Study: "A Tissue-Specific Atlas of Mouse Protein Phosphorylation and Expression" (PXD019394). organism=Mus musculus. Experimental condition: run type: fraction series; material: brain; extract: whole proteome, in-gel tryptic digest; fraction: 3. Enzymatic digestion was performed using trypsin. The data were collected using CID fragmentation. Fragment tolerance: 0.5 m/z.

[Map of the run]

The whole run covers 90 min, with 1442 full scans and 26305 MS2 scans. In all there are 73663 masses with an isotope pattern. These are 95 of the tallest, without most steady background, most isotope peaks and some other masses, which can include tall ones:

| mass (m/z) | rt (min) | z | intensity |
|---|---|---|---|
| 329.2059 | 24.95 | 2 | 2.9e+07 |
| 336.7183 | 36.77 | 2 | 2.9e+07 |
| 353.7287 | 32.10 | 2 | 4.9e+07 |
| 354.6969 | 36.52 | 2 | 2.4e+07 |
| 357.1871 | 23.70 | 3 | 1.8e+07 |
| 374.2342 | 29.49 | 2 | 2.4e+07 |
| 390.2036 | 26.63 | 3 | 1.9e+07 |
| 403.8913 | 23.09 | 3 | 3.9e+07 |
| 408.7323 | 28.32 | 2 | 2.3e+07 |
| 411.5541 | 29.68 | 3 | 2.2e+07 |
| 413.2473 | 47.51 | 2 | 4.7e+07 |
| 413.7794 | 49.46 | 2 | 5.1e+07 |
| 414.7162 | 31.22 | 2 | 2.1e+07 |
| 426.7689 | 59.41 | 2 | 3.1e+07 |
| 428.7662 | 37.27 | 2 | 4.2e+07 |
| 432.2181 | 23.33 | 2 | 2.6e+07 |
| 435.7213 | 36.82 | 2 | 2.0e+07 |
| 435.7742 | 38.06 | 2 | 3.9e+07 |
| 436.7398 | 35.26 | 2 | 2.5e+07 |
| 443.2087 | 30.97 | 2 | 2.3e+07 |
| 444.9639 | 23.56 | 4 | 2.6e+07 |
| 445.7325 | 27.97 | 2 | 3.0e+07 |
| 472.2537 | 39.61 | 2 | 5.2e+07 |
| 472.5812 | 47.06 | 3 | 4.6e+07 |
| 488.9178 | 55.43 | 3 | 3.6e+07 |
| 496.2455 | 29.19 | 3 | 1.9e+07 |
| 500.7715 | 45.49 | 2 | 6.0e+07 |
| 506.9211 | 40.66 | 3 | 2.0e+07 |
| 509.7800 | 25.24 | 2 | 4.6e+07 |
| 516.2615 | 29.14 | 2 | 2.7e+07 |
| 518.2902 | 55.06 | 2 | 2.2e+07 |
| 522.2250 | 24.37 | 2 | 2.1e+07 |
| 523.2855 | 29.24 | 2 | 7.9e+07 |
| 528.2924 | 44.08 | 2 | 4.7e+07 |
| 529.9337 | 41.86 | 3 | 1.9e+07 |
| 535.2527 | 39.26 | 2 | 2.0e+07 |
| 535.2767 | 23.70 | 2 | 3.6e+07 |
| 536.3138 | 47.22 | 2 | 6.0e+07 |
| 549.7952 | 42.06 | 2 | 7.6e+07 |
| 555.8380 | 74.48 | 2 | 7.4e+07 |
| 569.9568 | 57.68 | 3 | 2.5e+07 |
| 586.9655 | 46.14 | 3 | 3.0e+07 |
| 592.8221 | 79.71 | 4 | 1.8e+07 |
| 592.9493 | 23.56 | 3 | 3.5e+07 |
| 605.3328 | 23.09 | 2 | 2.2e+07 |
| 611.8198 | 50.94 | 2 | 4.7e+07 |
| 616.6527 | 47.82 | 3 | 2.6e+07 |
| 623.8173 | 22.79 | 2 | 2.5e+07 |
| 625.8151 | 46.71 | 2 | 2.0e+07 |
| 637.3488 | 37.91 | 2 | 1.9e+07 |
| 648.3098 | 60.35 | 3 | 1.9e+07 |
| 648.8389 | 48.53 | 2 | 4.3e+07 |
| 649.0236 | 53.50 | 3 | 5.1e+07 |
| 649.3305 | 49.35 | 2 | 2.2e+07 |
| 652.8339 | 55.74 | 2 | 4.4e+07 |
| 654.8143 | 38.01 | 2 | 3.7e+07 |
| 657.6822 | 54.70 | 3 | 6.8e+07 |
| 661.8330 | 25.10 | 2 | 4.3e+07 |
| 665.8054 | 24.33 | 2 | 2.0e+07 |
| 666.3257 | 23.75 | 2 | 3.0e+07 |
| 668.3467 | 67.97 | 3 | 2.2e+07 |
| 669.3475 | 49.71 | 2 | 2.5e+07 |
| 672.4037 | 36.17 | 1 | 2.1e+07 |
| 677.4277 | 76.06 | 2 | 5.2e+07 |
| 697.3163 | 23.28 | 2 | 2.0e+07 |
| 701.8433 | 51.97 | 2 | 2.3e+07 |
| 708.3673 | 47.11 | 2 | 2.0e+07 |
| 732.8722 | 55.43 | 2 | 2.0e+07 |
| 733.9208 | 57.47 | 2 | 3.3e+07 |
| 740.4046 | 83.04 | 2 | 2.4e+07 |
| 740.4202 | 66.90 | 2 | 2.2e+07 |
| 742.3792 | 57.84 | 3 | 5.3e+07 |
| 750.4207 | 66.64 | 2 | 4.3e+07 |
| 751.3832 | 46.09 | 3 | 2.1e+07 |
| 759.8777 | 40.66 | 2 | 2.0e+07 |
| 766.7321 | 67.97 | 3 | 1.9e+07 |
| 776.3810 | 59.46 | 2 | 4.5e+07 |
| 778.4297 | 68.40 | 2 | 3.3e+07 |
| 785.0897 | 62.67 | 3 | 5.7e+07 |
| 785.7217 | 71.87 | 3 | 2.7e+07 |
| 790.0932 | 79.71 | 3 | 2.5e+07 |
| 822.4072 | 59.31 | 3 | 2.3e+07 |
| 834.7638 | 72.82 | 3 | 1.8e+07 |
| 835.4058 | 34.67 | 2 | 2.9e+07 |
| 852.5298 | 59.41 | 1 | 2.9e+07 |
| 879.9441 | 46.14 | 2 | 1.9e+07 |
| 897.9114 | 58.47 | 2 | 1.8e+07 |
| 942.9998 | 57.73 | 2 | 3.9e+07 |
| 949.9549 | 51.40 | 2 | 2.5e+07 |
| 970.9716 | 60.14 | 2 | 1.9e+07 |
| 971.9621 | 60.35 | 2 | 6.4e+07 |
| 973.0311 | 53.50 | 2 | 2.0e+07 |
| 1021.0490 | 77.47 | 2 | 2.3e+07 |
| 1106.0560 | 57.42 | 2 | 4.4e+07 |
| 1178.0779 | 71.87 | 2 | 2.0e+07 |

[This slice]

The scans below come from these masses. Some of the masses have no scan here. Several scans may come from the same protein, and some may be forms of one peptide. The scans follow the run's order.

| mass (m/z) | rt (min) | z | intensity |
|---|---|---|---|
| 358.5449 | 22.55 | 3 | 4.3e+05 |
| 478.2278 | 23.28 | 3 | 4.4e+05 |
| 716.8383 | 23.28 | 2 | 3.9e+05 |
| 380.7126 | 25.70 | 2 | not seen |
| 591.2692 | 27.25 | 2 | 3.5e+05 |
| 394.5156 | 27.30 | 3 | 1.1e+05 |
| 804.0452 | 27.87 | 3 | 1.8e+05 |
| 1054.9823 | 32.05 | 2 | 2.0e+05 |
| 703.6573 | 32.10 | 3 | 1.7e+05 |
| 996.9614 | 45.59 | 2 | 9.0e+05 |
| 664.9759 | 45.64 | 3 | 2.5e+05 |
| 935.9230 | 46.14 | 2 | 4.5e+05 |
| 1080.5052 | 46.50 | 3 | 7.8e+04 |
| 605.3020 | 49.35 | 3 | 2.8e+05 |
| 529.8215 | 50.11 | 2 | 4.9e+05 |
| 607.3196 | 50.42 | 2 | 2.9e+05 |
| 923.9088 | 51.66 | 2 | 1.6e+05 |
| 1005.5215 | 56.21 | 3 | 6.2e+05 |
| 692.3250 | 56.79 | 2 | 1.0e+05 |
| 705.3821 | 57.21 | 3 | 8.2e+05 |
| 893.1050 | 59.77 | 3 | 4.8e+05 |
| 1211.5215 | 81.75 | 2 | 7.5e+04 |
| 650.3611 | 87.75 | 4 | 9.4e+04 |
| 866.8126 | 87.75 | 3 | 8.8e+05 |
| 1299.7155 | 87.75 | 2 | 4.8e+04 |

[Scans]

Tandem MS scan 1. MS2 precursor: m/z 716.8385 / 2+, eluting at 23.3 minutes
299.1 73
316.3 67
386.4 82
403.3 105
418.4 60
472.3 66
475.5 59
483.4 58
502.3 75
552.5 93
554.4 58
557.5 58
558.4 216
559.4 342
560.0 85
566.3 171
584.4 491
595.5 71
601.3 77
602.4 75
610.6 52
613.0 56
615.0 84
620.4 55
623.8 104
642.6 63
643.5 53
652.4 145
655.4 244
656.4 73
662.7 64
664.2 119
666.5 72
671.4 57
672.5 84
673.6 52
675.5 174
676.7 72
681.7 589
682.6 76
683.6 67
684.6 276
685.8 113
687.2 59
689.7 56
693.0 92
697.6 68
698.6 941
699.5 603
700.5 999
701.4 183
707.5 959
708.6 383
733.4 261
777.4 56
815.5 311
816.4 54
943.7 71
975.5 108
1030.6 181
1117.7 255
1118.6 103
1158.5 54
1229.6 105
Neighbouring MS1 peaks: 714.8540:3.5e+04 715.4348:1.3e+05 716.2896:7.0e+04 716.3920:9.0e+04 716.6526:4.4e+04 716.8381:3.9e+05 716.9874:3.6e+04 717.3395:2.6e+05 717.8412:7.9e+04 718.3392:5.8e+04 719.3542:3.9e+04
Marked peaks:
y_7+	700.5
p-H2O++	707.5
y_11++	559.4
y_8+	815.5
b_6+	733.4
y_11+	1117.7
y_7+ 13C	701.4
y_10+	1030.6
b_11+	1229.6
b_3+ or y_4+	403.3
y_12++	623.8
y_11+ 13C	1118.6
y_12-H2O++	615.0
b_5-NH3+	601.3
b_2-NH3+	299.1
y_9+	943.7
b_2+	316.3
y_8+ 13C	816.4
b_10+	1158.5
Candidate: WESSKDPAEQAGK
Confidence in the match: secure

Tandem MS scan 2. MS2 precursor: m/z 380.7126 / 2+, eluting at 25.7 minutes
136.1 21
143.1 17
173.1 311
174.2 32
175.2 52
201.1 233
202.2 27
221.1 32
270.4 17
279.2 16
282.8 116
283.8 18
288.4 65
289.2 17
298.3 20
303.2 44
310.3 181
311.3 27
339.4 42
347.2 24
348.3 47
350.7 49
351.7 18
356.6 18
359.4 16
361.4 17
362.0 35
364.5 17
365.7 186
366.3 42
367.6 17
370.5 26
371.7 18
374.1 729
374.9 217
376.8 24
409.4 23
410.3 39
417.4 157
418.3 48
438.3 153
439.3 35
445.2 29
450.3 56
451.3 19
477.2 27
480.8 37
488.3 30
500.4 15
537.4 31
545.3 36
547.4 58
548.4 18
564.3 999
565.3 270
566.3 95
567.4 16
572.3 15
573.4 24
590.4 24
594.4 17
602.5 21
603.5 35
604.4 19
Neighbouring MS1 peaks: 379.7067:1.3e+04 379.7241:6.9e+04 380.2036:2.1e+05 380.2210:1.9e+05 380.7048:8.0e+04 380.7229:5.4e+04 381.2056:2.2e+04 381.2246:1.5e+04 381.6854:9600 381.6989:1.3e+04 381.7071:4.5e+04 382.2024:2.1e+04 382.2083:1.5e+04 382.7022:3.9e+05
Marked peaks: nothing assigned
Candidate: unassigned

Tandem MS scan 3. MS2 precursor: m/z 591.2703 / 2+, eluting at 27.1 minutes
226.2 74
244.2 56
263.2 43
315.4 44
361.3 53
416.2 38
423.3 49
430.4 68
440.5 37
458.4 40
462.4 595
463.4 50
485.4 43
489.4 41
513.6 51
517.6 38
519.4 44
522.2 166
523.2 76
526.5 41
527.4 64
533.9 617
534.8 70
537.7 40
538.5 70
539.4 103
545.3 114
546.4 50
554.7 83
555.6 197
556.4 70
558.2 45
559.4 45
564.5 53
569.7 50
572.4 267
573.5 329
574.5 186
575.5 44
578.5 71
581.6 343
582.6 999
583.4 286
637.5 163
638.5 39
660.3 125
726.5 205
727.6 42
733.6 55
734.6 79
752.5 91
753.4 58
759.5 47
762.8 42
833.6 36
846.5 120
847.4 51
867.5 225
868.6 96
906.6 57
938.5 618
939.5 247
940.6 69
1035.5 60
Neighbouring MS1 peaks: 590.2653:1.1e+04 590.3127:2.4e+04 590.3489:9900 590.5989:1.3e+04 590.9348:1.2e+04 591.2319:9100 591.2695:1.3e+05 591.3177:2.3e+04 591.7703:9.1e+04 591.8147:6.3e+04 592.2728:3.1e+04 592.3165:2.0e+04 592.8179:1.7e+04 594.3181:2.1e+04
Marked peaks:
p-H2O++	582.6
y_8+	938.5
y_9++	533.9
y_8+ 13C	939.5
y_7+	867.5
y_4+	522.2
y_5+	637.5
b_6+	660.3
b_5+	545.3
y_7+ 13C	868.6
y_6+	752.5
y_4+ 13C	523.2
b_2-H2O+	226.2
b_4+	430.4
b_9+	1035.5
b_8+	906.6
b_2+	244.2
b_5+ 13C	546.4
y_3+	423.3
b_7+	759.5
y_5+ 13C	638.5
Candidate: DKADDDVFEK
Confidence in the match: secure

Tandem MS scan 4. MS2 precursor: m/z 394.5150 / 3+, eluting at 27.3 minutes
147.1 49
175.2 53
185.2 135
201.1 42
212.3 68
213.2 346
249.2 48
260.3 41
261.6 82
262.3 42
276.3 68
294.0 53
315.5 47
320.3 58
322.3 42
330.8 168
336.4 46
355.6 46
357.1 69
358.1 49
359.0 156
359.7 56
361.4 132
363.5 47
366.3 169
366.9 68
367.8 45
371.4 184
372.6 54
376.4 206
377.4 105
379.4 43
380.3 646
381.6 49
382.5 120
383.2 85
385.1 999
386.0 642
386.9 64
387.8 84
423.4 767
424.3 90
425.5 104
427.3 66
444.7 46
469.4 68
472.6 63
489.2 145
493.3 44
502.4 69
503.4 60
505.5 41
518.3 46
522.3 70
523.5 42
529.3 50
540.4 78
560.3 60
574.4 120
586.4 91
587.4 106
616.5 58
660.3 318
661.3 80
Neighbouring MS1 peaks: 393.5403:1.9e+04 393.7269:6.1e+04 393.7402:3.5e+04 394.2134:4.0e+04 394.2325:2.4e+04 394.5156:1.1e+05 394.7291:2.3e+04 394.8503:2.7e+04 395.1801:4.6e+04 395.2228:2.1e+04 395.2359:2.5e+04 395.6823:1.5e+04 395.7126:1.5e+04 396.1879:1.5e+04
Same neutral mass as scan 3, in a different charge state and at about the same time. Shared peaks include that scan's b_6+, y_3+ and y_4+.
Marked peaks:
y_3+	423.4
b_7++	380.3
b_6+	660.3
b_7-H2O++	371.4
b_6++	330.8
y_3+ 13C	424.3
y_4++	261.6
b_6+ 13C	661.3
y_4+	522.3
y_2+	276.3
y_1+	147.1
Candidate: DKADDDVFEK
Confidence in the match: secure

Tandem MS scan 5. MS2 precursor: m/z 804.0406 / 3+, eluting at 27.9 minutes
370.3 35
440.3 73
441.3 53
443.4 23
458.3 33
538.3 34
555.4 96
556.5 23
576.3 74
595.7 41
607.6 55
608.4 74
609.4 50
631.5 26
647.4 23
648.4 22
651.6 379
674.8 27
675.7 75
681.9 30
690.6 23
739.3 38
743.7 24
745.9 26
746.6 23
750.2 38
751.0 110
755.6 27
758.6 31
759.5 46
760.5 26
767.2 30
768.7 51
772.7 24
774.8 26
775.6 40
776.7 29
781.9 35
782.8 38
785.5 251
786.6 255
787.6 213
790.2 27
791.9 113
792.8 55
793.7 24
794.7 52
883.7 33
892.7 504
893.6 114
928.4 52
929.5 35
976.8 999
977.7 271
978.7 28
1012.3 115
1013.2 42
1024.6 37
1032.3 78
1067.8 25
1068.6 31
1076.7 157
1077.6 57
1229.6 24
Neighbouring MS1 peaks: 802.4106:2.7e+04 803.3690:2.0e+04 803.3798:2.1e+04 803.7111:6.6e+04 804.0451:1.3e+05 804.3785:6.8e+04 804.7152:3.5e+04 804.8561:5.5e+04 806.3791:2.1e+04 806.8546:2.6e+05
Marked peaks:
y_19++ or b_19++	976.8
y_17++	892.7
y_19+++	651.6
y_21++	1076.7
y_20++	1012.3
y_5+ or b_5+	555.4
Candidate: QEEAPAPTQ(deam)EDAGTTEAKPEPGR
Confidence in the match: uncertain
Alternatives: QEEAPAPTQEDAGTTEAKPEPGR via the M+1 peak [outside chance]; Q(deam)EEAPAPTQEDAGTTEAKPEPGR [outside chance]

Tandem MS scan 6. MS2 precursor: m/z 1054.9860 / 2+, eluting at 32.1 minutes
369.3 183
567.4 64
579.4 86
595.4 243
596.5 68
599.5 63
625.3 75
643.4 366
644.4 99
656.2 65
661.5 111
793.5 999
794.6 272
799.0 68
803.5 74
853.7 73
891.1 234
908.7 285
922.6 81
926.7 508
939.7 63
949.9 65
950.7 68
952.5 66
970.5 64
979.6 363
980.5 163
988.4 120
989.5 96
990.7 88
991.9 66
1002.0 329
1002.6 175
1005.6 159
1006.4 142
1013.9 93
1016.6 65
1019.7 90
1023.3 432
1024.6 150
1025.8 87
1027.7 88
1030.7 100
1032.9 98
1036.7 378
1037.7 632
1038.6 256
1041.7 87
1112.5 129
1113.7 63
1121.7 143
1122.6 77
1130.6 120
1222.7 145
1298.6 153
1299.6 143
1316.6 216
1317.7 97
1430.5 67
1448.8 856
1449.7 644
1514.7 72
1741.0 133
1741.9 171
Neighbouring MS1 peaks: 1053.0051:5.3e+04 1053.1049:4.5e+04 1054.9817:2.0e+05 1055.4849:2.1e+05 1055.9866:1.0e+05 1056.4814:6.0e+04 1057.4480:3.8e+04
Marked peaks:
y_7+	793.5
y_14+	1448.8
y_14+ 13C	1449.7
y_18++	926.7
b_6-H2O+	643.4
y_9+	979.6
y_7+ 13C	794.6
y_5+	595.4
y_17++	891.1
b_13+	1316.6
y_3+	369.3
y_9+ 13C	980.5
b_13-H2O+	1298.6
y_12+	1222.7
y_11+	1121.7
b_11-H2O+	1112.5
b_11+	1130.6
b_9+	988.4
b_6+	661.5
b_13+ 13C	1317.7
b_9+ 13C	989.5
y_8+	922.6
y_11+ 13C	1122.6
y_16-H2O++	853.7
b_15+	1514.7
y_5+ 13C	596.5
b_9-H2O+	970.5
Candidate: EQAGQM(ox)PETAAGEPTPEPPR
Confidence in the match: secure

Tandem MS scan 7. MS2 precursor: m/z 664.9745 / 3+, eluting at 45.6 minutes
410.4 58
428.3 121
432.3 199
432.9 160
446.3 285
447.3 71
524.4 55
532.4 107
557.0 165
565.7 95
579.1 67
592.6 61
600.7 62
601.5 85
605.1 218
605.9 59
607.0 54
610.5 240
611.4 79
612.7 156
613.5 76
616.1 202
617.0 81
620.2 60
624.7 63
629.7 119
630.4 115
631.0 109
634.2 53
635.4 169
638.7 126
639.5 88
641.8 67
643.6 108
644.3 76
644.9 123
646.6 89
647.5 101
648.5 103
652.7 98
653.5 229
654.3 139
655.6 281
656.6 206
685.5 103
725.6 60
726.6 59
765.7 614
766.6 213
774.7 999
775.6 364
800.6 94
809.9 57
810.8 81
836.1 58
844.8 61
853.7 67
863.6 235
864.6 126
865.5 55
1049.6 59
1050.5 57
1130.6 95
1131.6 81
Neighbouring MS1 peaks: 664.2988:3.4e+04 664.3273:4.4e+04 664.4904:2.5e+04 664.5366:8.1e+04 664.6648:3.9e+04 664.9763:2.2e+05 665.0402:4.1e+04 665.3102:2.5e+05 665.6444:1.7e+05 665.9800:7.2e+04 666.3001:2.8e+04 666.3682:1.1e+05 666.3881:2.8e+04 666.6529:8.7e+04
Marked peaks:
y_15++	774.7
y_15-H2O++	765.7
b_5+	446.3
y_11++	610.5
y_7+	863.6
y_5+	653.5
y_5-H2O+	635.4
b_13-H2O++	557.0
y_7+ 13C	864.6
b_5-H2O+	428.3
b_7+	630.4
b_13+	1130.6
b_13+ 13C	1131.6
b_5+ 13C	447.3
y_17++	853.7
y_4+	524.4
Candidate: ASESAPSGSPSATPLEFDSR
Confidence in the match: secure

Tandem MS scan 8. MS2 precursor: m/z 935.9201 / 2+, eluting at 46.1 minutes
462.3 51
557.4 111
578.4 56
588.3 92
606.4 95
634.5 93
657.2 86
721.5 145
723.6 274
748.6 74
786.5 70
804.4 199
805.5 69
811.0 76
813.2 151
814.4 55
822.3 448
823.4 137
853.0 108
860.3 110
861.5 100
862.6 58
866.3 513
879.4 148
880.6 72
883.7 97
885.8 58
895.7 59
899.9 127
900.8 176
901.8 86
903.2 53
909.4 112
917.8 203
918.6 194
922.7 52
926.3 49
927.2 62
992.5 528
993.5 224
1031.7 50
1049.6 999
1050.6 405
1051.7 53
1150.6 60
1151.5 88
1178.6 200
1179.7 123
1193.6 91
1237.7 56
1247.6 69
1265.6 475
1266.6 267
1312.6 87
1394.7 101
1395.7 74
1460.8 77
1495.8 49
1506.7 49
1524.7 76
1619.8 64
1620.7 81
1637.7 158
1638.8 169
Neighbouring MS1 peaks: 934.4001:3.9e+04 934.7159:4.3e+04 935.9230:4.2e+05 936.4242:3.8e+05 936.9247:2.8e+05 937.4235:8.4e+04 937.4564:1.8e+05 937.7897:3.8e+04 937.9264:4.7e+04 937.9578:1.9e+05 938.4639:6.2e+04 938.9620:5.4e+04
Marked peaks:
y_10+	1049.6
y_9+	992.5
y_12+	1265.6
b_7+ or y_15++	822.3
y_10+ 13C	1050.6
y_12+ 13C	1266.6
y_9+ 13C	993.5
y_11+	1178.6
b_7-H2O+	804.4
b_15+ 13C	1638.8
b_15+	1637.7
b_8+	879.4
y_7+	721.5
y_11+ 13C	1179.7
y_13+	1394.7
b_5+	606.4
y_6+	634.5
b_5-H2O+	588.3
b_14+	1524.7
y_13+ 13C	1395.7
y_14++	748.6
b_8+ 13C	880.6
b_7-H2O+ 13C	805.5
y_12-H2O+	1247.6
b_15-H2O+	1619.8
p-H2O++	927.2
b_10+	1150.6
a_5+	578.4
b_11+	1237.7
y_14+	1495.8
b_14-H2O+	1506.7
Candidate: LDFTESEGPC(pam)SSEALSK
Confidence in the match: probable

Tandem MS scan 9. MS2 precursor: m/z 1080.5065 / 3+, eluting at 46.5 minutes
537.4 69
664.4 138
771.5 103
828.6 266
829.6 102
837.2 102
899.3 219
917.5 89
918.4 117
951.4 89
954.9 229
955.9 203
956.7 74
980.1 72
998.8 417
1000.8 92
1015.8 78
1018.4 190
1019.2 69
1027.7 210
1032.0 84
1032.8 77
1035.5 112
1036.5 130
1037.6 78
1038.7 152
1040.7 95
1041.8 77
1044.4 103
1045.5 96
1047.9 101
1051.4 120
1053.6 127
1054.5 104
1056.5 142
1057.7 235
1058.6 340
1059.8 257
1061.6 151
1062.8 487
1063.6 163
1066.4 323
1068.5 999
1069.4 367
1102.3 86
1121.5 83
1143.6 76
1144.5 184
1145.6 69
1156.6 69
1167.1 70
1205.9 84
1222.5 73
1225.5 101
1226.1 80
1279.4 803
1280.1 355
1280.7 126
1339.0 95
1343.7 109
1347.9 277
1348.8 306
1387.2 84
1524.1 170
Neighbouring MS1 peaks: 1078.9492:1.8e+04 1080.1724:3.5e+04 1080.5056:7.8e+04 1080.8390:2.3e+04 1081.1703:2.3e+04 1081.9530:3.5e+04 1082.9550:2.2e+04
Marked peaks:
y_22++	1279.4
y_18++	1066.4
y_23++	1347.9
y_7+	828.6
y_9+ or y_18-H2O++	1057.7
b_10-NH3+ or y_27+++	1018.4
b_7-NH3+	664.4
b_10+	1035.5
y_6+	771.5
y_7+ 13C	829.6
y_19++	1102.3
b_22++	1205.9
y_4+	537.4
y_10+	1156.6
Candidate: QGSTAVHPQEATQSSWQEEVTQGPHSFQR via the M+2 peak
Confidence in the match: favoured

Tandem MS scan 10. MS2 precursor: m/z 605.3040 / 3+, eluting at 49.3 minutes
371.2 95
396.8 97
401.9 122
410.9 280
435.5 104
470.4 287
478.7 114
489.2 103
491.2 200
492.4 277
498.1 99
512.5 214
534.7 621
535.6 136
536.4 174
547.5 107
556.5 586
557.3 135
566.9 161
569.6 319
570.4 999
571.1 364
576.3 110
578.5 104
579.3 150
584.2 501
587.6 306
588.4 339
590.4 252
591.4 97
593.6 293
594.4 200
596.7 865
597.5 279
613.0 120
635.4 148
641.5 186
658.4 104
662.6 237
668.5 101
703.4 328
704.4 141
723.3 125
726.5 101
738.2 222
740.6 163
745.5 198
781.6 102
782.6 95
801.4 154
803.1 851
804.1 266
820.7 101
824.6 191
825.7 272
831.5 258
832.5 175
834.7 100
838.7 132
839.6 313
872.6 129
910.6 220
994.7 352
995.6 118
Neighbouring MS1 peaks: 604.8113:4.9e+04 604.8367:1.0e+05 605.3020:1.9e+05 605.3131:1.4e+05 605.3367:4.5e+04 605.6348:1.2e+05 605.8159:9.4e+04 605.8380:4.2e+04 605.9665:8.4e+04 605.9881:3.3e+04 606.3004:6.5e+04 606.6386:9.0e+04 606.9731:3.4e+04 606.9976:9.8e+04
Marked peaks:
b_9++	556.5
y_8+	994.7
y_6+	703.4
b_7++	410.9
b_8++	492.4
y_7+	831.5
y_5+	590.4
b_11++	662.6
y_4+	491.2
y_7+ 13C	832.5
y_6+ 13C	704.4
b_10++	613.0
y_8+ 13C	995.6
y_13++	781.6
b_12++	726.5
b_14++	834.7
y_8++	498.1
y_5+ 13C	591.4
Candidate: DHM(ox)GHLLYQLVQSEK
Confidence in the match: secure

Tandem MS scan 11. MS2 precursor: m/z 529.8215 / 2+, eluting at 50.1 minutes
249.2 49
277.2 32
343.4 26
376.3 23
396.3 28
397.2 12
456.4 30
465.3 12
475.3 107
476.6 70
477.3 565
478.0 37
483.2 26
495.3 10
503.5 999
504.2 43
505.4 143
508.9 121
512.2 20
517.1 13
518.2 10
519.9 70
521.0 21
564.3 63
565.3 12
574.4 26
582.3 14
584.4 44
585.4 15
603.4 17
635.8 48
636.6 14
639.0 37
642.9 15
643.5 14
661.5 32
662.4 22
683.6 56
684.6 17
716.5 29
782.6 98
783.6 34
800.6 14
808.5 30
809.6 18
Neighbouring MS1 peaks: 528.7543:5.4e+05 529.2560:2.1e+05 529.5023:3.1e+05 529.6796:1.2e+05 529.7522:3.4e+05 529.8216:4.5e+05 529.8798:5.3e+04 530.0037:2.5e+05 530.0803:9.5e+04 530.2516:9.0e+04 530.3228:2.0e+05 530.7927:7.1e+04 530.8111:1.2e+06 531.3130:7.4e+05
Marked peaks:
b_4+	475.3
y_7+	782.6
y_6+	683.6
a_2+	249.2
y_5+	584.4
y_7+ 13C	783.6
b_2+	277.2
y_4+	456.4
b_6+	716.5
y_3+	343.4
b_3+	376.3
y_6+ 13C	684.6
b_5+	603.4
Candidate: IYVVQLPAR
Confidence in the match: favoured

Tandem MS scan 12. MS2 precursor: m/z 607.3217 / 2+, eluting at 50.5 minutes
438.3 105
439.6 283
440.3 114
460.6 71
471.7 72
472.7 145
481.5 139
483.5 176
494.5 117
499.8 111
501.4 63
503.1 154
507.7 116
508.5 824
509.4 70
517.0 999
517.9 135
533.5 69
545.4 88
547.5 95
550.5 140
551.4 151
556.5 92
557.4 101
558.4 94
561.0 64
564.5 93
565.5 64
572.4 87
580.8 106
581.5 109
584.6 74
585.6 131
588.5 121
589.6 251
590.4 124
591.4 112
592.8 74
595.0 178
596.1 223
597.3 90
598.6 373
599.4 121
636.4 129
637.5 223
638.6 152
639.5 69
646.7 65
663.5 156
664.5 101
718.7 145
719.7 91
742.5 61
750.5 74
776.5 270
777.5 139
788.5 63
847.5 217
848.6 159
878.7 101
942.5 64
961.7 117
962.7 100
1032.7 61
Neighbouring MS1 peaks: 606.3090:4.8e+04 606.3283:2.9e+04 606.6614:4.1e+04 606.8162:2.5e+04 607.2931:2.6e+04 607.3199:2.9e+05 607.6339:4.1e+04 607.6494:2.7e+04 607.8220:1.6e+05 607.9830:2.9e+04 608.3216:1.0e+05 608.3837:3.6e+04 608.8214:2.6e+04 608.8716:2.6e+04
Marked peaks:
b_10++	517.0
p-H2O++	598.6
b_7+	776.5
b_8+	847.5
b_6+	663.5
y_5+	551.4
y_10++ or b_5+	550.5
y_7+	777.5
y_4+	438.3
y_6+	664.5
b_10+	1032.7
Candidate: NQHGLLLANAY
Confidence in the match: secure

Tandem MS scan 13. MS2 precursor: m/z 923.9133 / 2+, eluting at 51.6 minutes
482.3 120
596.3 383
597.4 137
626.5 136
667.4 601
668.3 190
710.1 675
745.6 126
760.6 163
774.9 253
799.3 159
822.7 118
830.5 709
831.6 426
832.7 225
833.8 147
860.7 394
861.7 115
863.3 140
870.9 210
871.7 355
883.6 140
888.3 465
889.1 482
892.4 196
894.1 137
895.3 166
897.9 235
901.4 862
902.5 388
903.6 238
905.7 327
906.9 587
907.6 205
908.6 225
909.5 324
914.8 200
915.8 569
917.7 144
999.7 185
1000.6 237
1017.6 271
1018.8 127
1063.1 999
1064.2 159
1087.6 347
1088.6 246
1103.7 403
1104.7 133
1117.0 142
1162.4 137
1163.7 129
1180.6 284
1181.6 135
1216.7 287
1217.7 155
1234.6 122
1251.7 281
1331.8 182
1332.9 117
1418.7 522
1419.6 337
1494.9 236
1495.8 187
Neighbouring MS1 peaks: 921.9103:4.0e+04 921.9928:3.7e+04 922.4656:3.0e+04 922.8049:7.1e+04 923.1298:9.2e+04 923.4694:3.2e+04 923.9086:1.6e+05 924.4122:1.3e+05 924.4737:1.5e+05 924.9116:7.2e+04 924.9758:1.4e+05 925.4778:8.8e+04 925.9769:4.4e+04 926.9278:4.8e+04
Marked peaks:
y_7+	901.4
y_6+	830.5
y_12++	710.1
y_5+	667.4
y_12+	1418.7
y_6+ 13C	831.6
y_7+ 13C	902.5
y_4+	596.3
y_9+	1087.6
y_12+ 13C	1419.6
b_11+	1180.6
b_12+	1251.7
b_10+	1017.6
y_9+ 13C	1088.6
y_8+	1000.6
p-H2O++	914.8
y_5+ 13C	668.3
y_4+ 13C	597.4
b_11+ 13C	1181.6
y_10+	1234.6
y_3+	482.3
Candidate: AIDEPSFSVAYANM(ox)C(cam)R
Confidence in the match: secure

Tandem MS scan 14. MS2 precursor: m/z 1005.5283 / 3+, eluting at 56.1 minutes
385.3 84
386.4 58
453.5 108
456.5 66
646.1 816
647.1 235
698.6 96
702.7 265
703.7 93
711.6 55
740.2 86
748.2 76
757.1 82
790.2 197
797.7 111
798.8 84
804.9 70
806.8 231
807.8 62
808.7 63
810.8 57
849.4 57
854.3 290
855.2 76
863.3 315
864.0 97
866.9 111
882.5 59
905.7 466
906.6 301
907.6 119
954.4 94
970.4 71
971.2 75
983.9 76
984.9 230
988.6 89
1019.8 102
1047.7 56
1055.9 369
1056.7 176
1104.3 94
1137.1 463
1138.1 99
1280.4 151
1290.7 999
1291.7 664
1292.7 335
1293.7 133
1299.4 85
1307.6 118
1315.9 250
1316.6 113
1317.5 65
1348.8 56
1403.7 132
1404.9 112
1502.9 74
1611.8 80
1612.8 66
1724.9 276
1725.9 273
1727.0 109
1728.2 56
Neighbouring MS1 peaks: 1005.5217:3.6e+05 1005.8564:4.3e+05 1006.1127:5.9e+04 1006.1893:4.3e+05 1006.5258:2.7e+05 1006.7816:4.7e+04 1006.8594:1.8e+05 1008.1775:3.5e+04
Marked peaks:
y_12+	1290.7
y_12++	646.1
y_12+ 13C	1291.7
y_9+	905.7
b_19++	1055.9
b_16++	863.3
y_9+ 13C	906.6
b_16+	1724.9
b_16+ 13C	1725.9
y_13++	702.7
b_25++	1315.9
b_15++	806.8
b_24++	1280.4
y_13+	1403.7
y_13+ 13C	1404.9
y_9++	453.5
b_20++	1104.3
y_3+	385.3
b_14++	757.1
b_15+	1611.8
y_14+	1502.9
y_4+	456.5
b_15+ 13C	1612.8
y_8+	808.7
b_8+	882.5
y_7+	711.6
Candidate: ETVKPVEVEEGESVVLPC(pam)NPPPSAAPLR
Confidence in the match: uncertain

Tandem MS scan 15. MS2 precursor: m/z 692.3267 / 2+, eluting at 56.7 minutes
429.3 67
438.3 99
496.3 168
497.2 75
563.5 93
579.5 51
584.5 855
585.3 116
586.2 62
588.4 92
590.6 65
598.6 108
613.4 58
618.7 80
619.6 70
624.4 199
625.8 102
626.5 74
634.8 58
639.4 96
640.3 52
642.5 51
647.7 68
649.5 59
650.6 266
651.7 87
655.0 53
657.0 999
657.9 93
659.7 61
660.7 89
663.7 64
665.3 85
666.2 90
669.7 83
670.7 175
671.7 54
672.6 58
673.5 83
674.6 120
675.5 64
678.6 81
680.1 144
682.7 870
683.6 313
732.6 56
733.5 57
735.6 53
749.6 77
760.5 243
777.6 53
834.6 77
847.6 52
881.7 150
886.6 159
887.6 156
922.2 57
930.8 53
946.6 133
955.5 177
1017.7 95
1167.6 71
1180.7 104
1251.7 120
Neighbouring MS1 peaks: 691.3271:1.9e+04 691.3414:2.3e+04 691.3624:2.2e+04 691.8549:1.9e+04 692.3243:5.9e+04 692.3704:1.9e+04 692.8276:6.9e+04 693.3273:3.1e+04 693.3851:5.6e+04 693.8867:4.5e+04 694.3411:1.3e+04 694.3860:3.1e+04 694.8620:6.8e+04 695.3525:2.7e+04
Compared with scan 13, the neutral mass is about 463.17 Da lighter. Shared peaks include that scan's b_10+, b_11+ and b_12+. Shifted by that mass: that scan's y_7+ to 438.3 (y_4+ here), y_9+ to 624.4 (y_6+ here), y_12+ to 955.5 (y_9+ here).
Marked peaks:
b_7+	760.5
y_6+	624.4
y_9+	955.5
b_9+	946.6
b_12+	1251.7
b_11+	1180.7
y_4+	438.3
b_10+	1017.7
b_4+	429.3
b_6+	613.4
b_8+	847.6
Candidate: AIDEPSFSVAYAN
Confidence in the match: probable

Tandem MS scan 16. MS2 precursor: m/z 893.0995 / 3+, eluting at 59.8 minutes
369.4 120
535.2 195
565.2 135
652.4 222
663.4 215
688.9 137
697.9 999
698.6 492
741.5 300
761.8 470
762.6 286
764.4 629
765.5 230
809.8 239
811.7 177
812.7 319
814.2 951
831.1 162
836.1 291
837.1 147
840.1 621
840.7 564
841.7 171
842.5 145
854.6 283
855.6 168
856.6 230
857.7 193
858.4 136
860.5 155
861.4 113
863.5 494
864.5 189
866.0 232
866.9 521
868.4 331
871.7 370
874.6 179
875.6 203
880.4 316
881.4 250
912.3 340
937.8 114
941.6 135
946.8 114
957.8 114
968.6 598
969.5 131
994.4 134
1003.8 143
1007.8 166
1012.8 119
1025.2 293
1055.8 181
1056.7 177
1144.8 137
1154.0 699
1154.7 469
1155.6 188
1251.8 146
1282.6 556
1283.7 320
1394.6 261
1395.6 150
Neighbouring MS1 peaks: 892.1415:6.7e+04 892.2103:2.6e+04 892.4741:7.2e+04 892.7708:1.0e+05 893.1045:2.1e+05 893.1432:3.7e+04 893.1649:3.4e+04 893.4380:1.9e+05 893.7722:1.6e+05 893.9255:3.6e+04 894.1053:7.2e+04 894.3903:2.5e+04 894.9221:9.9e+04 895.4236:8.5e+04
Marked peaks:
y_12++	697.9
y_21++	1154.0
y_6+	764.4
y_23++	1282.6
y_7+	863.5
y_13++	761.8
y_16++	912.3
b_7+	741.5
b_8+	854.6
y_12+	1394.6
y_6+ 13C	765.5
y_5+	663.4
y_4+	535.2
y_7+ 13C	864.5
y_14++	811.7
b_8+ 13C	855.6
y_12+ 13C	1395.6
y_12-H2O++	688.9
b_9+	941.6
y_8+	994.4
b_18++	957.8
Candidate: IEQGSLILSN(deam)VQPSDTMVTQC(cam)EAR
Confidence in the match: favoured
Alternatives: IEQGSLILSNVQ(deam)PSDTMVTQC(cam)EAR [outside chance]; IEQGSLILSNVQPSDTMVTQC(cam)EAR via the M+1 peak [outside chance]

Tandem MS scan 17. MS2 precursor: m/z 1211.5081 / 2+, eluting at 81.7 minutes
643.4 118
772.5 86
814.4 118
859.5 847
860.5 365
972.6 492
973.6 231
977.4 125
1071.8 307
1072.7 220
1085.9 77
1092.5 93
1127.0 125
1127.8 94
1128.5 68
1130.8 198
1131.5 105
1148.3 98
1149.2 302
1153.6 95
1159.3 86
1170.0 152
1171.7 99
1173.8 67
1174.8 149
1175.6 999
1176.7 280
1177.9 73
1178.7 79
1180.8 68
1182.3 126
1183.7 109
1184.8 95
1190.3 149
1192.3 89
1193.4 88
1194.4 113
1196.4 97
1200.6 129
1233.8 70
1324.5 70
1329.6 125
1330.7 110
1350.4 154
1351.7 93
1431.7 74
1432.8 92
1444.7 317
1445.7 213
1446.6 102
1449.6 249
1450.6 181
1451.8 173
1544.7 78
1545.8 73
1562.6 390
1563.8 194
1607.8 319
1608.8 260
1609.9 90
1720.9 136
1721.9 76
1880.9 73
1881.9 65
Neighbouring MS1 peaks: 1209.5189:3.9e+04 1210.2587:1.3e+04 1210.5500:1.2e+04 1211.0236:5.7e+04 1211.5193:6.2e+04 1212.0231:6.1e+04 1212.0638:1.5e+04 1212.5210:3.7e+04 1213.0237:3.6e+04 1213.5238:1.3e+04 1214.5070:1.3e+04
Marked peaks:
y_7+	859.5
y_8+	972.6
b_12+	1562.6
y_7+ 13C	860.5
y_13+	1607.8
y_12+	1444.7
y_9+	1071.8
y_13+ 13C	1608.8
b_11+	1449.6
y_8+ 13C	973.6
y_9+ 13C	1072.7
y_12+ 13C	1445.7
b_12+ 13C	1563.8
b_11+ 13C	1450.6
b_10+	1350.4
y_14+	1720.9
y_10+	1200.6
y_11+	1329.6
b_7+	977.4
y_5+	643.4
b_6+	814.4
y_11+ 13C	1330.7
y_10-NH3+	1183.7
y_10-NH3+ 13C	1184.8
b_8+	1092.5
y_6+	772.5
b_12-H2O+	1544.7
y_14+ 13C	1721.9
b_11-H2O+	1431.7
y_15+	1880.9
b_12-H2O+ 13C	1545.8
y_15+ 13C	1881.9
Candidate: MFFDC(cam)LYDEEVISEDAFYK via the M+1 peak
Confidence in the match: probable

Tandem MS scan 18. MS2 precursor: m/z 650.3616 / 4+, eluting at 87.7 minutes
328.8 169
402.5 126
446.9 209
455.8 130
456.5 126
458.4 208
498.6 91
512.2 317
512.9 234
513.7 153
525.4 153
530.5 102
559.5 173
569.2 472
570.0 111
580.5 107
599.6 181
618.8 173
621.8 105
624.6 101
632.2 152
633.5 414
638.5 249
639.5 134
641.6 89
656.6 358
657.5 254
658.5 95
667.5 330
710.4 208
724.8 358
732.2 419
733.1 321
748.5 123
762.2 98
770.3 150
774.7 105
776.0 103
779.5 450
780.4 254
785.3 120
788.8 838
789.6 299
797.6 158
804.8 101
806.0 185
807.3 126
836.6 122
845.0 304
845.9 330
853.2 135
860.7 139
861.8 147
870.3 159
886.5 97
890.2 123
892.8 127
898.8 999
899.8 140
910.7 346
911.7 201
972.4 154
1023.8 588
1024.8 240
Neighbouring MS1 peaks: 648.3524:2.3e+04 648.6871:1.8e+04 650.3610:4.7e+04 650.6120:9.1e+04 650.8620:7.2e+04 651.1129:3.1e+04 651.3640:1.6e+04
Marked peaks:
b_17++	898.8
y_14++	788.8
b_10+	1023.8
y_13++	732.2
b_12++	633.5
y_6+	656.6
b_9+	910.7
y_12++	667.5
y_15++	845.0
y_6-H2O+	638.5
b_10+ 13C	1024.8
y_4+	458.4
b_9+ 13C	911.7
y_5+	559.5
y_6++	328.8
b_16++	870.3
b_8+	797.6
b_18++	972.4
b_5+	525.4
b_14++	770.3
y_8+	860.7
y_7++	402.5
Candidate: LVALQGQSLILEC(cam)IAEGFPTPTIK
Confidence in the match: secure

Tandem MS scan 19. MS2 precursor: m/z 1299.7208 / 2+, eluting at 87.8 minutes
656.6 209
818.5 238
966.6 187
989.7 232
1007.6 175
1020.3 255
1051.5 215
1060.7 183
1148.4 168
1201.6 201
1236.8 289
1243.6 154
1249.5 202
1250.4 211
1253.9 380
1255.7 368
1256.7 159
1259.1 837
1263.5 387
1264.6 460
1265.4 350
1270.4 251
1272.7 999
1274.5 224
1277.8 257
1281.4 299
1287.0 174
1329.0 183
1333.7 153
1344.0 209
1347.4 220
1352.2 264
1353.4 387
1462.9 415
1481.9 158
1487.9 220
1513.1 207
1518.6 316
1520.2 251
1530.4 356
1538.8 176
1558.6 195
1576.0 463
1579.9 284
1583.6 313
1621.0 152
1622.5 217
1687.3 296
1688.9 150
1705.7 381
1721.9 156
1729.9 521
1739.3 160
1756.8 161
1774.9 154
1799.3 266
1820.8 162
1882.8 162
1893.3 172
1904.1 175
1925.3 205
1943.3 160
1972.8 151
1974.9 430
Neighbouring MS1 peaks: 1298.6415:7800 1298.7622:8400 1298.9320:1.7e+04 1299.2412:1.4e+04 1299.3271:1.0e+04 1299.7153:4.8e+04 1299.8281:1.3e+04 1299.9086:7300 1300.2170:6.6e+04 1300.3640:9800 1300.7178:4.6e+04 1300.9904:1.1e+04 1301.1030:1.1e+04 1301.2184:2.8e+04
Marked peaks:
y_14+	1576.0
y_13+	1462.9
y_9+	989.7
y_6+	656.6
y_10+	1060.7
b_14+	1538.8
b_18+	1943.3
b_16-NH3+	1721.9
y_12+	1333.7
y_15+	1688.9
Candidate: LVALQGQSLILEC(cam)IAEGFPTPTIK
Confidence in the match: probable

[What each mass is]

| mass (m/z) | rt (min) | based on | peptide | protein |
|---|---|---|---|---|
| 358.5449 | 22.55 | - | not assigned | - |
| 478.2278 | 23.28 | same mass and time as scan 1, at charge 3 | WESSKDPAEQAGK | Eif4g3 |
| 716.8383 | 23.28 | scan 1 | WESSKDPAEQAGK | Eif4g3 |
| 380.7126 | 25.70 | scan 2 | not assigned | - |
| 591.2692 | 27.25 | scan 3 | DKADDDVFEK | Eif4g3 |
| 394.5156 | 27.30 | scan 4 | DKADDDVFEK | Eif4g3 |
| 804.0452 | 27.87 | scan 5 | QEEAPAPTQ(deam)EDAGTTEAKPEPGR (only a guess) | Wnk2, if the peptide is right |
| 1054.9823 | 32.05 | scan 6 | EQAGQM(ox)PETAAGEPTPEPPR | Eif4g3 |
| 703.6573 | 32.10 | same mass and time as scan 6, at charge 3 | EQAGQM(ox)PETAAGEPTPEPPR | Eif4g3 |
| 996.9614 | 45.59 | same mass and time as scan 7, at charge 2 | ASESAPSGSPSATPLEFDSR | a variant or close relative of Eif4g3 |
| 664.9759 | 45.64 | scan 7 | ASESAPSGSPSATPLEFDSR | a variant or close relative of Eif4g3 |
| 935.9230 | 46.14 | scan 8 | LDFTESEGPC(pam)SSEALSK | Eif4g3 |
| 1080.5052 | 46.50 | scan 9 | QGSTAVHPQEATQSSWQEEVTQGPHSFQR via the M+2 peak (uncertain) | Ank1, if the peptide is right |
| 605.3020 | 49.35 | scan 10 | DHM(ox)GHLLYQLVQSEK | Eif4g3 |
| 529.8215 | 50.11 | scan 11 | IYVVQLPAR (uncertain) | L1cam, if the peptide is right |
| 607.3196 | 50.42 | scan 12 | NQHGLLLANAY | L1cam |
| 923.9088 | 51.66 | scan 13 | AIDEPSFSVAYANM(ox)C(cam)R | Eif4g3 |
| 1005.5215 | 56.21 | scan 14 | ETVKPVEVEEGESVVLPC(pam)NPPPSAAPLR (only a guess) | a variant or close relative of L1cam, if the peptide is right |
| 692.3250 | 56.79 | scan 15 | AIDEPSFSVAYAN | Eif4g3 |
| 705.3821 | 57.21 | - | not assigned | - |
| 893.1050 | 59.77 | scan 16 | IEQGSLILSN(deam)VQPSDTMVTQC(cam)EAR (modification uncertain) | a variant or close relative of L1cam |
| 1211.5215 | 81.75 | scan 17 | MFFDC(cam)LYDEEVISEDAFYK via the M+1 peak | Eif4g3 |
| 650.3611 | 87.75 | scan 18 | LVALQGQSLILEC(cam)IAEGFPTPTIK | L1cam |
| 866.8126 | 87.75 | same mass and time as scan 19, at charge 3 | LVALQGQSLILEC(cam)IAEGFPTPTIK | L1cam |
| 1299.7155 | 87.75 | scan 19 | LVALQGQSLILEC(cam)IAEGFPTPTIK | L1cam |

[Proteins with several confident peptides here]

- Scans 1, 3, 4, 6, 7, 8, 10, 13, 15 and 17: 9 peptides of Eukaryotic translation initiation factor 4 gamma 3 (Eif4g3, Q80XI3) or of its close relatives.
- Scans 12, 16, 18 and 19: 3 peptides of Neural cell adhesion molecule L1 (L1cam, P11627) or of its close relatives. Scans 11 and 14 may belong here too.